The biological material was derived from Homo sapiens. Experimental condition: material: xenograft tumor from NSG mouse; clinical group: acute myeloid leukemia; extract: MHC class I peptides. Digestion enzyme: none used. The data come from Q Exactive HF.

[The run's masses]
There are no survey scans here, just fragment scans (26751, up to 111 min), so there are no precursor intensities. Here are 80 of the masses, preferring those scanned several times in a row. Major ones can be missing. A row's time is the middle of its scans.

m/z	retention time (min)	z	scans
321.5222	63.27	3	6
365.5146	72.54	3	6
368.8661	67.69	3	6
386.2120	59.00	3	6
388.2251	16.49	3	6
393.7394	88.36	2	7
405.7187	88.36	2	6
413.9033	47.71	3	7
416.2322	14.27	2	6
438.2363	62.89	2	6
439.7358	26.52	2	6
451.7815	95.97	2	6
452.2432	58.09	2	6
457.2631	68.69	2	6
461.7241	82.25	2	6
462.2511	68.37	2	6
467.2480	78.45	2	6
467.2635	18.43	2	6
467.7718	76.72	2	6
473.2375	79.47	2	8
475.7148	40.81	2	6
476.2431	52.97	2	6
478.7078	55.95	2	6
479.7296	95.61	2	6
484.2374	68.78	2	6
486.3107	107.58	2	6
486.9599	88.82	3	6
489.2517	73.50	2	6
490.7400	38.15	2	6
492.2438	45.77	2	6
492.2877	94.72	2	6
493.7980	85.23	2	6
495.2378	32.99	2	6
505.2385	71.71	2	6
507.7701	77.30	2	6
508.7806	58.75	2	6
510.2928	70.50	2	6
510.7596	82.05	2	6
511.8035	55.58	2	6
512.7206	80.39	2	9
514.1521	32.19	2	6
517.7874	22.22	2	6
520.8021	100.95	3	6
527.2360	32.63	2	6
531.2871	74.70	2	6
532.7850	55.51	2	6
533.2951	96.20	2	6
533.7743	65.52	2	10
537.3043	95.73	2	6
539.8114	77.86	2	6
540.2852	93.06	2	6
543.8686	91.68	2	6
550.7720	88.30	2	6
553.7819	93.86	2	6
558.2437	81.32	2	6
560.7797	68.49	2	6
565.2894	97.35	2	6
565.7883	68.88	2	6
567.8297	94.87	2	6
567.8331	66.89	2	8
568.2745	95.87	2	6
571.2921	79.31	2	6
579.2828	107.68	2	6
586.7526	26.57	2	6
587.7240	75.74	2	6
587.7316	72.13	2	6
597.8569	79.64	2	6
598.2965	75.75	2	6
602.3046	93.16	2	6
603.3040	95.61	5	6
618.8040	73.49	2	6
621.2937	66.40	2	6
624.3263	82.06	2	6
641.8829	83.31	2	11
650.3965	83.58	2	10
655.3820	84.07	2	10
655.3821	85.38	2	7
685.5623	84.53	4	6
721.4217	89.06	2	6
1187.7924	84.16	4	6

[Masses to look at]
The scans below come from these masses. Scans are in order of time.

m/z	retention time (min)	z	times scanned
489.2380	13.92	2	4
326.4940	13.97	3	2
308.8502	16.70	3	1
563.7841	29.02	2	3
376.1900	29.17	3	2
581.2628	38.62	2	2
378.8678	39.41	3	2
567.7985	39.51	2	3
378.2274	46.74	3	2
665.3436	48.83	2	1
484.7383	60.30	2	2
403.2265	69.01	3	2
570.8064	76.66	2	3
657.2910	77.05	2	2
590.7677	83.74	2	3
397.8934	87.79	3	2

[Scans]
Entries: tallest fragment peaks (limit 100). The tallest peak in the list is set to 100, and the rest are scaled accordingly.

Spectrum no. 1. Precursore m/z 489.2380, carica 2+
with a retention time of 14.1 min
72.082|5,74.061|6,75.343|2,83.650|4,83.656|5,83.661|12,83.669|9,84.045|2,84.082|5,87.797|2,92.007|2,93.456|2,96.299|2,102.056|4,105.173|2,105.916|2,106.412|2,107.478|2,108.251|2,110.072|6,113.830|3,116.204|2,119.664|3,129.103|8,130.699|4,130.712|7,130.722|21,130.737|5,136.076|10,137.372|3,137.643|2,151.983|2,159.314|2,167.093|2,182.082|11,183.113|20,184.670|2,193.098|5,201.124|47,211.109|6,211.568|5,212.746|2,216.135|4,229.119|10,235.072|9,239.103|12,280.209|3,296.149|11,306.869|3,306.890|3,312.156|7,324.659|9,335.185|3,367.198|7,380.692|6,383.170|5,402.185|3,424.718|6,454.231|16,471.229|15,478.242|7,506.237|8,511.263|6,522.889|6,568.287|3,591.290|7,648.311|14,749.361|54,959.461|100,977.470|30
Candidate sequences:
1) EVTGHSKGY (confidence 99%)
What each peak is: 72.082: Imm-V | 74.061: Imm-T | 84.045: Imm-E-H2O | 84.082: Imm-K-NH3 | 102.056: a1 | 110.072: Imm-H | 136.076: Imm-Y | 182.082: y1 | 201.124: a2 | 211.109: b2-H2O | 216.135: internal SK | 229.119: b2 | 239.103: y2 | 296.149: y5(2+) | 312.156: b3-H2O | 324.659: y6(2+) | 367.198: y3 | 383.170: internal TGHS | 424.718: y8(2+) | 454.231: y4 | 506.237: b5-H2O | 591.290: y5 | 648.311: y6 | 749.361: y7 | 977.470: precursor

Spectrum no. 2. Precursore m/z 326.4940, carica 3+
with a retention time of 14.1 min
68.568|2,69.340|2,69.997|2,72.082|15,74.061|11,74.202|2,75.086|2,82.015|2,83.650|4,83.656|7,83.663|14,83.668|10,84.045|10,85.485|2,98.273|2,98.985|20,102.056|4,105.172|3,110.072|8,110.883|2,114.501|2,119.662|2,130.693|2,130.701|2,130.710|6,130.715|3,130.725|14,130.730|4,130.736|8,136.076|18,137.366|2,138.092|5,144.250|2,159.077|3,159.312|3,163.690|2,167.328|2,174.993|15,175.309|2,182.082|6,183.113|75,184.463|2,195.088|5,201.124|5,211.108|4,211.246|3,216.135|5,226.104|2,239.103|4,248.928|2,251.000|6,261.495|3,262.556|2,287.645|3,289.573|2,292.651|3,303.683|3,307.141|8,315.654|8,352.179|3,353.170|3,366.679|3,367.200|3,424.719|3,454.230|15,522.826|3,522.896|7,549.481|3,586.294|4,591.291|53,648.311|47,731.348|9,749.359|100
Same neutral mass as scan 1, at another charge and at about the same time. Recurring here: that scan's y1, y2, y3, y4, y5, y6, y7 and y8(2+).
Candidate sequences:
1) EVTGHSKGY (confidence 99%)
What each peak is: 72.082: Imm-V | 74.061: Imm-T | 84.045: Imm-E-H2O | 102.056: a1 | 110.072: Imm-H | 136.076: Imm-Y | 159.077: internal TG | 182.082: y1 | 195.088: internal GH | 201.124: a2 | 211.108: b2-H2O | 216.135: internal SK | 239.103: y2 | 315.654: y6-H2O(2+) | 367.200: y3 | 424.719: y8(2+) | 454.230: y4 | 591.291: y5 | 648.311: y6 | 731.348: y7-H2O | 749.359: y7

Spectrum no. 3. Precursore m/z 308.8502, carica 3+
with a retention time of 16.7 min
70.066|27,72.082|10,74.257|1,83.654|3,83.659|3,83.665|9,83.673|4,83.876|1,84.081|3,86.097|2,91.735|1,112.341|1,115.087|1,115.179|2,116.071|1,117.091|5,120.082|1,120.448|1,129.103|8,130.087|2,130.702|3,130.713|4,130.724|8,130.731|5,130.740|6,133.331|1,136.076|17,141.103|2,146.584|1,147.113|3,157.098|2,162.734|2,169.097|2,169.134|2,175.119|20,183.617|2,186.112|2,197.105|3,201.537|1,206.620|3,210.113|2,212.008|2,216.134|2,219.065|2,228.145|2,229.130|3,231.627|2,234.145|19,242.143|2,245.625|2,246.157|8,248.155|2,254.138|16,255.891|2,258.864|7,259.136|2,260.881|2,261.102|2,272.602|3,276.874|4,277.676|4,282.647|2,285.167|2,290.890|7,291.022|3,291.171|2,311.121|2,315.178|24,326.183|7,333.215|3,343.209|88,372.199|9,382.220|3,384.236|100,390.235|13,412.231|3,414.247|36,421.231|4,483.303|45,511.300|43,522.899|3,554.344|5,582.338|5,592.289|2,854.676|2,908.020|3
Candidate sequences:
1) ARSPVAPAR (confidence 99%)
What each peak is: 70.066: Imm-P | 72.082: Imm-V | 141.103: internal AP-CO | 169.097: internal AP | 175.119: y1 | 206.620: b4(2+) | 228.145: b2 | 229.130: y2-NH3 | 246.157: y2 | 315.178: b3 | 326.183: y3-NH3 | 343.209: y3 | 384.236: a4 | 412.231: b4 | 414.247: y4 | 483.303: a5 | 511.300: b5 | 554.344: a6 | 582.338: b6
Probably co-isolated: GRASYGVSK [z=3] - 147.113: y1 | 234.145: y2 | 285.167: b3 | 333.215: y3 | 372.199: b4 | 390.235: y4 | 592.289: b6

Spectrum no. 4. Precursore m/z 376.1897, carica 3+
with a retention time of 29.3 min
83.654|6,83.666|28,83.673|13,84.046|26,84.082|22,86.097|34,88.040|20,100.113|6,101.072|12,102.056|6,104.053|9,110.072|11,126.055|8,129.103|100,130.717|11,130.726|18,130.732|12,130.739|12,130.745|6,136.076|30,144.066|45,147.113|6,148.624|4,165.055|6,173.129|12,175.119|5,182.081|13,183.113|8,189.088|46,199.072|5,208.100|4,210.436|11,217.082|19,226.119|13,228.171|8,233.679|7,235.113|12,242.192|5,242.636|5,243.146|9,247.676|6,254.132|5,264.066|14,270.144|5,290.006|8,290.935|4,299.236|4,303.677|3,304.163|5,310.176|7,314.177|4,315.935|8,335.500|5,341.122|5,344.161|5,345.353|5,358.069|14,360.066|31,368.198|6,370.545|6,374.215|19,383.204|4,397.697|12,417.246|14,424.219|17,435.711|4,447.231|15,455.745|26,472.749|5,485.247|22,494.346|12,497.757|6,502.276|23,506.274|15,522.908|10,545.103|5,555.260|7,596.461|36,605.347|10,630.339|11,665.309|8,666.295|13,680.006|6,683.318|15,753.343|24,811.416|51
Candidate sequences:
1) DTVKQMNKY (confidence 99%)
What each peak is: 84.046: Imm-Q-NH3 | 84.082: Imm-K-NH3 | 88.040: a1 | 101.072: Imm-Q | 104.053: Imm-M | 136.076: Imm-Y | 182.081: y1 | 189.088: a2 | 199.072: b2-H2O | 217.082: b2 | 304.163: y7(3+) | 310.176: y2 | 397.697: y6-NH3(2+) | 424.219: y3 | 447.231: y7-NH3(2+) | 455.745: y7(2+) | 497.757: y8-NH3(2+) | 506.274: y8(2+) | 555.260: y4 | 666.295: y5-NH3 | 683.318: y5 | 811.416: y6

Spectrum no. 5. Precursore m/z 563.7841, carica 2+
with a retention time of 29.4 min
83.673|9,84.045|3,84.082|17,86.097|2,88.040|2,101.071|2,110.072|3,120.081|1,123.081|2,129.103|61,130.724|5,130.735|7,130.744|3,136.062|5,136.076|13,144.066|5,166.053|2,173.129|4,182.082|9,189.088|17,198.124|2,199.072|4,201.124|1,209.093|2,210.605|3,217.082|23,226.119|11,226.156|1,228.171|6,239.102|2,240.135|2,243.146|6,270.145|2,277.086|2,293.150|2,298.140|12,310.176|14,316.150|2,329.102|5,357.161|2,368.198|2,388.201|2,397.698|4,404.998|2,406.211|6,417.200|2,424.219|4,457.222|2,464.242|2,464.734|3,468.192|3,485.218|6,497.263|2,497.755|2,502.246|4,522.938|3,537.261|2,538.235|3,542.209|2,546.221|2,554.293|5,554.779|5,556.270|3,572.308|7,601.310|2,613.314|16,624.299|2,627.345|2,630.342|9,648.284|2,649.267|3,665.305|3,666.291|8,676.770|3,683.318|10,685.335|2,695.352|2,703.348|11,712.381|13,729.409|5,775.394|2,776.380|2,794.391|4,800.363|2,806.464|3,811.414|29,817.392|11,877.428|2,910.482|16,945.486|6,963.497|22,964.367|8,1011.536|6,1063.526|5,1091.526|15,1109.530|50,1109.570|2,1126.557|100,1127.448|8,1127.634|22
The same neutral mass as scan 4, at another charge and at about the same time. Shared peaks include scan 4's b2, y1, y2, y3, y5 and y6.
Candidate sequences:
1) DTVKQMNKY (confidence 99%)
What each peak is: 84.045: Imm-Q-NH3 | 84.082: Imm-K-NH3 | 88.040: a1 | 101.071: Imm-Q | 136.076: Imm-Y | 182.082: y1 | 189.088: a2 | 199.072: b2-H2O | 217.082: b2 | 293.150: y2-NH3 | 298.140: b3-H2O | 310.176: y2 | 316.150: b3 | 388.201: internal KQM | 397.698: y6-NH3(2+) | 406.211: y6(2+) | 424.219: y3 | 464.242: b8-H2O(2+) | 464.734: b8-NH3(2+) | 497.263: y8-H2O(2+) | 497.755: y8-NH3(2+) | 502.246: internal KQMN | 538.235: y4-NH3 | 554.293: b5-H2O | 554.779: precursor-H2O(2+) | 572.308: b5 | 666.291: y5-NH3 | 683.318: y5 | 685.335: b6-H2O | 703.348: b6 | 794.391: y6-NH3 | 800.363: b7-NH3 | 811.414: y6 | 817.392: b7 | 910.482: y7 | 945.486: b8 | 1011.536: y8 | 1126.557: precursor

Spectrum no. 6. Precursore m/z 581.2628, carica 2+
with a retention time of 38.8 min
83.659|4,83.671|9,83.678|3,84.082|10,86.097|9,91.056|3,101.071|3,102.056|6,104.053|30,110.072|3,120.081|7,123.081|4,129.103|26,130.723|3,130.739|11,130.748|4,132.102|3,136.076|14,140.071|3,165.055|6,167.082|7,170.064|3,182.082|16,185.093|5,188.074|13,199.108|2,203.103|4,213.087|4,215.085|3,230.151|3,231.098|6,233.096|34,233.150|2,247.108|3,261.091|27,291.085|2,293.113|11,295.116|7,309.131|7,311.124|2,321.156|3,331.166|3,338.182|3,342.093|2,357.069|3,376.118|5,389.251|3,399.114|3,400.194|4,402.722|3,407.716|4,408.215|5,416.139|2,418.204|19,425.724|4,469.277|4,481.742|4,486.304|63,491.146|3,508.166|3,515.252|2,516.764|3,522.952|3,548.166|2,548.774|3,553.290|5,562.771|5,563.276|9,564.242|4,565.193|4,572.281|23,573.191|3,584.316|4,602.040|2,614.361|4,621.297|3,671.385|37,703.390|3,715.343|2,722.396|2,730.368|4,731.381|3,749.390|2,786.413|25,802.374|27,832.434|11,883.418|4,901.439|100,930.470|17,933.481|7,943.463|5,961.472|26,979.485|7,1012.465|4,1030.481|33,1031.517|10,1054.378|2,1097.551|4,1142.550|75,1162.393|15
Candidate sequences:
1) MEDDGQPRTL (confidence 99%)
What each peak is: 86.097: Imm-L/I | 101.071: Imm-Q | 102.056: Imm-E | 104.053: Imm-M | 132.102: y1 | 233.096: a2 | 233.150: y2 | 261.091: b2 | 376.118: b3 | 389.251: y3 | 416.139: internal DDGQ | 469.277: y4-NH3 | 486.304: y4 | 491.146: b4 | 548.166: b5 | 614.361: y5 | 671.385: y6 | 786.413: y7 | 901.439: y8 | 1012.465: y9-H2O | 1030.481: y9

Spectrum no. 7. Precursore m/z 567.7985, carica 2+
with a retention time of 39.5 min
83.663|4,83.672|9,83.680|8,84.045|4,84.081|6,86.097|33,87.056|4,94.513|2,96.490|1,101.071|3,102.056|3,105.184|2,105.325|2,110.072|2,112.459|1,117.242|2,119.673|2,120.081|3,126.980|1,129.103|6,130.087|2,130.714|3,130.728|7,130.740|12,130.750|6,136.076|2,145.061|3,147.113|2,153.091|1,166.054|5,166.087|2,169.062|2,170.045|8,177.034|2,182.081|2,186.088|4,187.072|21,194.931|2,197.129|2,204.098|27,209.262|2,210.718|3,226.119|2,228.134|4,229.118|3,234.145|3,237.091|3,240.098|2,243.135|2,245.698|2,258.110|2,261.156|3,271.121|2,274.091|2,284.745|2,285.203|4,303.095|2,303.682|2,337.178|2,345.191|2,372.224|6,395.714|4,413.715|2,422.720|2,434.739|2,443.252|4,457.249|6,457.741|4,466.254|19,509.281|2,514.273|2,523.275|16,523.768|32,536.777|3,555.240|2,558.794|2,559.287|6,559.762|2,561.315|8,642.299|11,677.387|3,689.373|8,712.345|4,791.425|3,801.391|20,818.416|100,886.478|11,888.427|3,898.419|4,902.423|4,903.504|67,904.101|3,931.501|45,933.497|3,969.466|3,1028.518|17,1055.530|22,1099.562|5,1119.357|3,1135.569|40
Candidate sequences:
1) KRFEQEINA (confidence 99%)
What each peak is: 84.045: Imm-E-H2O | 84.081: Imm-K-NH3 | 86.097: Imm-L/I | 87.056: Imm-N | 101.071: Imm-Q | 102.056: Imm-E | 120.081: Imm-F | 186.088: y2-H2O | 187.072: y2-NH3 | 204.098: y2 | 228.134: internal IN | 240.098: internal EQ-H2O | 243.135: internal EI | 258.110: internal EQ | 285.203: b2 | 345.191: b5(2+) | 457.249: b7-H2O(2+) | 457.741: b7-NH3(2+) | 466.254: b7(2+) | 514.273: b8-H2O(2+) | 523.275: b8(2+) | 558.794: precursor-H2O(2+) | 559.287: precursor-NH3(2+) | 561.315: b4 | 689.373: b5 | 801.391: b6-NH3 | 818.416: b6 | 903.504: a7 | 931.501: b7 | 1028.518: b8-NH3

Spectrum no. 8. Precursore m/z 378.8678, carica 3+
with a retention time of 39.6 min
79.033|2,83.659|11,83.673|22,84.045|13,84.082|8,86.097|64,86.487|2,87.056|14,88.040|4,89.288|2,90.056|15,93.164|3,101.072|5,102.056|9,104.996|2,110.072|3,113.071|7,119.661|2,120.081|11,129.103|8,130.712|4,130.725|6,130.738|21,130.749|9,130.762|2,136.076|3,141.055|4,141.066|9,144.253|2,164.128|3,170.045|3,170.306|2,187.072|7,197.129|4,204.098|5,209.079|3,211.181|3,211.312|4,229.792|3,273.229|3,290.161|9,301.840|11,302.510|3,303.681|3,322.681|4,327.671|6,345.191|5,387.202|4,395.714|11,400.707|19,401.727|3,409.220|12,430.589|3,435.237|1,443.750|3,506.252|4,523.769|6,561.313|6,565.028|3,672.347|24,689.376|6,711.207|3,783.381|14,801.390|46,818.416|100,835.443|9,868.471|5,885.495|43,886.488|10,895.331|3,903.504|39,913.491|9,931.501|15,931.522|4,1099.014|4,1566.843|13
Same neutral mass as scan 7, at another charge and at about the same time. The peaks in common include that scan's b4, b5, b5(2+), b6, b7 and y2.
Candidate sequences:
1) KRFEQEINA (confidence 99%)
What each peak is: 84.045: Imm-E-H2O | 84.082: Imm-K-NH3 | 86.097: Imm-L/I | 87.056: Imm-N | 90.056: y1 | 101.072: Imm-Q | 102.056: Imm-E | 120.081: Imm-F | 187.072: y2-NH3 | 204.098: y2 | 345.191: b5(2+) | 400.707: b6-H2O(2+) | 561.313: b4 | 672.347: b5-NH3 | 689.376: b5 | 801.390: b6-NH3 | 818.416: b6 | 903.504: a7 | 913.491: b7-H2O | 931.501: b7

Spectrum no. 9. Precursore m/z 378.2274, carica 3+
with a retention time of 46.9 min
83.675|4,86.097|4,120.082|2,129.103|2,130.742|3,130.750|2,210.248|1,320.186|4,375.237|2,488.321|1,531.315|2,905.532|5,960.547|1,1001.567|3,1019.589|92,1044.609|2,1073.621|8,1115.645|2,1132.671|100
Candidate sequences:
1) ARFRNISRI (confidence 85%)
What each peak is: 86.097: Imm-L/I | 120.082: Imm-F | 375.237: y3 | 488.321: y4 | 531.315: b4 | 905.532: y7 | 1001.567: b8 | 1044.609: y8-NH3 | 1132.671: precursor

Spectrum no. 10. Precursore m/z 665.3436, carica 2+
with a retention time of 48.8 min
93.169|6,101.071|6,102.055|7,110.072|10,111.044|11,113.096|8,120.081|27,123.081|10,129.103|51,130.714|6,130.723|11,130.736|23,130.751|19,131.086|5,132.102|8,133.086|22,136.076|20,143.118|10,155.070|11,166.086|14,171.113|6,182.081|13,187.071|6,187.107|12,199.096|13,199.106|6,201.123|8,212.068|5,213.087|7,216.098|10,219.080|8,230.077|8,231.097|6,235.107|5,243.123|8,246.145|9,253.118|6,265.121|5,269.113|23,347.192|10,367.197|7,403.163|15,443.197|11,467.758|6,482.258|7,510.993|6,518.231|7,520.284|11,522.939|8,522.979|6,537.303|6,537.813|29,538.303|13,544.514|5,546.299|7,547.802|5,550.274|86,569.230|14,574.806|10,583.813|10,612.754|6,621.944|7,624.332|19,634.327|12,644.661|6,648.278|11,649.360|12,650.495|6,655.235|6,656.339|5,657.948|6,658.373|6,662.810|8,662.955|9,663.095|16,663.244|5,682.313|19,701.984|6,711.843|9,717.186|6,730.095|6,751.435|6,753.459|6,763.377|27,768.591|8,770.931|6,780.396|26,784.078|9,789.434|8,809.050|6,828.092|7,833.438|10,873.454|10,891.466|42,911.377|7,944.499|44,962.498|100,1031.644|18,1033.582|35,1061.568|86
Candidate sequences:
1) SRYLNEKAVSY (confidence 99%)
What each peak is: 102.055: Imm-E | 136.076: Imm-Y | 182.081: y1 | 269.113: y2 | 520.284: b4 | 574.806: b10(2+) | 634.327: b5 | 656.339: precursor-H2O(2+) | 763.377: b6 | 873.454: b7-H2O | 891.466: b7 | 944.499: b8-H2O | 962.498: b8 | 1033.582: a9 | 1061.568: b9

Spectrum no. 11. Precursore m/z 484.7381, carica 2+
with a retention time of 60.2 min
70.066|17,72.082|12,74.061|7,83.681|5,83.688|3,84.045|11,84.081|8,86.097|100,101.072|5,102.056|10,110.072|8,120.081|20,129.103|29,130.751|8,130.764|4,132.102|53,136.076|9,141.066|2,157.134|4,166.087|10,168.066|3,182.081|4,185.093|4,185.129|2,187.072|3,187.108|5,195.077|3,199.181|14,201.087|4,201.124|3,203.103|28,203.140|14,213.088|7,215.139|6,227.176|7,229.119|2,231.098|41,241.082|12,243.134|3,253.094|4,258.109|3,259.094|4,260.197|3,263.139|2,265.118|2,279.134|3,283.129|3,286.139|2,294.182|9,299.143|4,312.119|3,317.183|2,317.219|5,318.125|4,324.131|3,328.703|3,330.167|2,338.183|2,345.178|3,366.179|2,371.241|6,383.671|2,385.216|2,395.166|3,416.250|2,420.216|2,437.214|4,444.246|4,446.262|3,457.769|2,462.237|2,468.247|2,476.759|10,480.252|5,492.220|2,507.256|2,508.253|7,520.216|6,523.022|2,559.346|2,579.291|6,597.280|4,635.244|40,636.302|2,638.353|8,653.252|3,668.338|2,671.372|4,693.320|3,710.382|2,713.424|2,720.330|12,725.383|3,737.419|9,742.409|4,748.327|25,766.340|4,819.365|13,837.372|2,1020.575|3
Candidate sequences:
1) EEAAHDLAL (confidence 99%)
What each peak is: 84.045: Imm-E-H2O | 86.097: Imm-L/I | 102.056: a1 | 110.072: Imm-H | 132.102: y1 | 185.129: y2-H2O | 201.087: internal EA | 201.124: internal DL-CO | 203.140: y2 | 229.119: internal DL | 231.098: a2 | 241.082: b2-H2O | 253.094: internal HD | 259.094: b2 | 312.119: b3-H2O | 318.125: b6-H2O(2+) | 324.131: internal AHD | 366.179: internal HDL | 383.671: b7(2+) | 395.166: internal AAHD | 420.216: y8(2+) | 437.214: internal AHDL | 520.216: b5-H2O | 635.244: b6-H2O | 653.252: b6 | 710.382: y7 | 748.327: b7-H2O | 766.340: b7 | 819.365: b8-H2O | 837.372: b8

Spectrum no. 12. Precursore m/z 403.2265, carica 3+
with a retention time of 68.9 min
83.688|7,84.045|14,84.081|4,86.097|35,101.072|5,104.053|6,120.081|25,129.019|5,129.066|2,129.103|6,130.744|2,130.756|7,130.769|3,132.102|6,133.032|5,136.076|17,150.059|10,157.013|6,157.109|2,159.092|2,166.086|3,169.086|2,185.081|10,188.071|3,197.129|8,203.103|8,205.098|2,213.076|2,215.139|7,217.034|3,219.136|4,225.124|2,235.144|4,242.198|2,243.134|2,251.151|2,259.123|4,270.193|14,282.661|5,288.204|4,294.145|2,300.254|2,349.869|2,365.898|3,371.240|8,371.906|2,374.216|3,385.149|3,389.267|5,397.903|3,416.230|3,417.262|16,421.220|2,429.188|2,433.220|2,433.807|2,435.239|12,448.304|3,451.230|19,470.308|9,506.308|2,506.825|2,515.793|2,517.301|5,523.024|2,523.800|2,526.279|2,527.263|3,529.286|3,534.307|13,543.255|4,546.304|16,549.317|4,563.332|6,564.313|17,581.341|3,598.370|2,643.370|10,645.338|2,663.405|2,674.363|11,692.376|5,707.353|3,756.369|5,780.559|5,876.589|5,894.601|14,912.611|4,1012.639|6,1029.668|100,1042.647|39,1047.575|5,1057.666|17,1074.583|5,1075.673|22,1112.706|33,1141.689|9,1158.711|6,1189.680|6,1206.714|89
Candidate sequences:
1) RLFEQVM[Oxidation]RI (confidence 99%)
What each peak is: 84.045: Imm-E-H2O | 86.097: Imm-L/I | 101.072: Imm-Q | 104.053: Imm-M | 120.081: Imm-F | 132.102: y1 | 242.198: a2 | 270.193: b2 | 288.204: y2 | 371.240: y3-CH4SO | 389.267: a3 | 417.262: b3 | 435.239: y3 | 470.308: y4-CH4SO | 526.279: y8(2+) | 534.307: y4 | 546.304: b4 | 598.370: y5-CH4SO | 645.338: y5-NH3 | 674.363: b5

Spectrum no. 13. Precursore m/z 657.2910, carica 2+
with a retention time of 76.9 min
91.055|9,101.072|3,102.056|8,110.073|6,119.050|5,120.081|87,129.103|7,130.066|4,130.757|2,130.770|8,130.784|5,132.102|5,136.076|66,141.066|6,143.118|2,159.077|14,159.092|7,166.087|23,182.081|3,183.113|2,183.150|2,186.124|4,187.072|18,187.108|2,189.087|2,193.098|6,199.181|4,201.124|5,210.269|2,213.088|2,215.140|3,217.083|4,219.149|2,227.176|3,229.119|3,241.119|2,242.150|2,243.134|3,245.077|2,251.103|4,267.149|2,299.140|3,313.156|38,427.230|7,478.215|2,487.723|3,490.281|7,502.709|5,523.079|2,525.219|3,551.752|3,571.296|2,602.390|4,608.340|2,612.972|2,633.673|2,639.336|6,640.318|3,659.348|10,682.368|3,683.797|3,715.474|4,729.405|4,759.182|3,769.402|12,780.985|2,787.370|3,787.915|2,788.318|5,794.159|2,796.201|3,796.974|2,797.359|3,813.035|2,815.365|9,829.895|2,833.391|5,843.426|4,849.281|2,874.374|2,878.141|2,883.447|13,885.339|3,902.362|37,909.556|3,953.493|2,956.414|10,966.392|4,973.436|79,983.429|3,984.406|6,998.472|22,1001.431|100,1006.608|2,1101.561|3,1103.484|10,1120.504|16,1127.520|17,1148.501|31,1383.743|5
Candidate sequences:
1) GEEDNSRNVFF (confidence 99%)
What each peak is: 102.056: Imm-E | 120.081: Imm-F | 159.077: a2 | 166.087: y1 | 187.072: b2 | 217.083: internal ED-CO | 245.077: internal ED | 313.156: y2 | 682.368: y5 | 769.402: y6 | 788.318: b7 | 874.374: a8 | 883.447: y7 | 885.339: b8-NH3 | 902.362: b8 | 973.436: a9 | 983.429: b9-H2O | 984.406: b9-NH3 | 998.472: y8 | 1001.431: b9 | 1120.504: a10 | 1127.520: y9 | 1148.501: b10

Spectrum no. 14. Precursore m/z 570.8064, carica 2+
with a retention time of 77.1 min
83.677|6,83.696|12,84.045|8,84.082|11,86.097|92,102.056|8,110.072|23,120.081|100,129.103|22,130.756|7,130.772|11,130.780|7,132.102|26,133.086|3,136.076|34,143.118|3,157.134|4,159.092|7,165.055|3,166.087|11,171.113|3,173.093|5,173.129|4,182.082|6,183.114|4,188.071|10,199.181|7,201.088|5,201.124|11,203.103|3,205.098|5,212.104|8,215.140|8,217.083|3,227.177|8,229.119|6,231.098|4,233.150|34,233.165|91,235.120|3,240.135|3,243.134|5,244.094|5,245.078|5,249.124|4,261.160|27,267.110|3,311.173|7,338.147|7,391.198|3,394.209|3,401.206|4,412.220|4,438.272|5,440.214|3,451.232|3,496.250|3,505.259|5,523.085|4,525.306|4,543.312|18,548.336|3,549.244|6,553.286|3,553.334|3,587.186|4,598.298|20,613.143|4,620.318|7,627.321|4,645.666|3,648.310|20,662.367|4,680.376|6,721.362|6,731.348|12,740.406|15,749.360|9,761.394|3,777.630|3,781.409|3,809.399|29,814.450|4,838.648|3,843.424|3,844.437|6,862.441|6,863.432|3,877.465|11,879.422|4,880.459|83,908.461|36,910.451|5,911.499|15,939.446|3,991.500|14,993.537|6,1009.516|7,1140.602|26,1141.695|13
Candidate sequences:
1) FLAEHPNVTL (confidence 99%)
What each peak is: 84.045: Imm-E-H2O | 86.097: Imm-L/I | 102.056: Imm-E | 110.072: Imm-H | 120.081: Imm-F | 132.102: y1 | 173.093: internal AE-CO | 173.129: internal VT-CO | 183.114: internal VT-H2O | 201.088: internal AE | 201.124: internal VT | 212.104: internal PN | 215.140: y2-H2O | 233.150: y2 | 233.165: a2 | 235.120: internal HP | 261.160: b2 | 267.110: internal EH | 311.173: internal PNV | 338.147: internal AEH | 412.220: internal PNVT | 451.232: internal LAEH | 496.250: b9-H2O(2+) | 505.259: b9(2+) | 525.306: y5-H2O | 543.312: y5 | 598.298: b5 | 662.367: y6-H2O | 680.376: y6 | 809.399: b7 | 862.441: y8-H2O | 863.432: y8-NH3 | 880.459: y8 | 908.461: b8 | 991.500: b9-H2O | 993.537: y9 | 1009.516: b9 | 1140.602: precursor

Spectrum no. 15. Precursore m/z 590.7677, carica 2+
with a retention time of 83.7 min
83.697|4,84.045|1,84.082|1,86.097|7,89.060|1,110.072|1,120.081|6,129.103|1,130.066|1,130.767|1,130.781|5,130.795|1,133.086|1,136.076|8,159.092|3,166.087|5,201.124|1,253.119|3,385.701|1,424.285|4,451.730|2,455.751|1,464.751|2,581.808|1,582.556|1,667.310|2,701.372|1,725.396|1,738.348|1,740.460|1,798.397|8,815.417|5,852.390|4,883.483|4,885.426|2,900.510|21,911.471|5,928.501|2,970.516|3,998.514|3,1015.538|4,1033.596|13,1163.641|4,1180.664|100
Candidate sequences:
1) HEASELANYF (confidence 90%)
What each peak is: 84.045: Imm-E-H2O | 86.097: Imm-L/I | 110.072: Imm-H | 120.081: Imm-F | 136.076: Imm-Y | 166.087: y1 | 667.310: b6 | 738.348: b7 | 852.390: b8

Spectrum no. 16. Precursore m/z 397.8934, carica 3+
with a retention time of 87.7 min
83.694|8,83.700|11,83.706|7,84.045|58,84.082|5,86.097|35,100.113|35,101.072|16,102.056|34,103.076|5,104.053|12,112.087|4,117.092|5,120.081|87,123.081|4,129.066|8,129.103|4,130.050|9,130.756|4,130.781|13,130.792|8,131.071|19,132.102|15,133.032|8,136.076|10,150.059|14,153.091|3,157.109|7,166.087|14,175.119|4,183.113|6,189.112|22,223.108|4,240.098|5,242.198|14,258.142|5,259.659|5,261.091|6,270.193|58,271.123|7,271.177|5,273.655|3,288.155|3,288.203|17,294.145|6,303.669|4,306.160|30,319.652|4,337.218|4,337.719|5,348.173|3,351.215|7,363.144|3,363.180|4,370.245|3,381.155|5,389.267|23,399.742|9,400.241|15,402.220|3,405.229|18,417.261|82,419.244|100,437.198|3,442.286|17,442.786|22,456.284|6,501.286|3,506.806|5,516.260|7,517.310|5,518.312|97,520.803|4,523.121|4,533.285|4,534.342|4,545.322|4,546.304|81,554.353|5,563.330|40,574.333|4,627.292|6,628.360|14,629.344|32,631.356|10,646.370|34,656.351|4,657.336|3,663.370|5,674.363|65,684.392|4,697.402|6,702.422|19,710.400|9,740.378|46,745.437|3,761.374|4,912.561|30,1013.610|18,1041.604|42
Compared with scan 12, the neutral mass is about 16.00 Da lighter. Recurring here: that scan's b2, b3, b4, b5, y1 and y2. Shifted by that mass: scan 12's y3 to 419.244, y4 to 518.312.
Candidate sequences:
1) RLFEQVMRI (confidence 99%)
What each peak is: 84.045: Imm-E-H2O | 86.097: Imm-L/I | 101.072: Imm-Q | 102.056: Imm-E | 104.053: Imm-M | 112.087: Imm-R-NH3 | 120.081: Imm-F | 132.102: y1 | 242.198: a2 | 259.659: y4(2+) | 270.193: b2 | 271.177: y2-NH3 | 273.655: b4(2+) | 288.203: y2 | 389.267: a3 | 402.220: y3-NH3 | 417.261: b3 | 419.244: y3 | 501.286: y4-NH3 | 518.312: y4 | 546.304: b4 | 629.344: y5-NH3 | 646.370: y5 | 656.351: b5-H2O | 657.336: b5-NH3 | 674.363: b5

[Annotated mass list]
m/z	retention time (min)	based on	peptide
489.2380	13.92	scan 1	EVTGHSKGY
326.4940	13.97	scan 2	EVTGHSKGY
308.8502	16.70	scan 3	ARSPVAPAR
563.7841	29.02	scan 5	DTVKQMNKY
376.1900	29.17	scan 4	DTVKQMNKY
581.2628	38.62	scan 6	MEDDGQPRTL
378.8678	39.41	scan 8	KRFEQEINA
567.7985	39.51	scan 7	KRFEQEINA
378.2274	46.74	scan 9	ARFRNISRI
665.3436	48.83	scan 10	SRYLNEKAVSY
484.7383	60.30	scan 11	EEAAHDLAL
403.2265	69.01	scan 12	RLFEQVM[Oxidation]RI
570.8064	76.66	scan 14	FLAEHPNVTL
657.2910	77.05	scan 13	GEEDNSRNVFF
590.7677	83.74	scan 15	HEASELANYF
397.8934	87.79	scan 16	RLFEQVMRI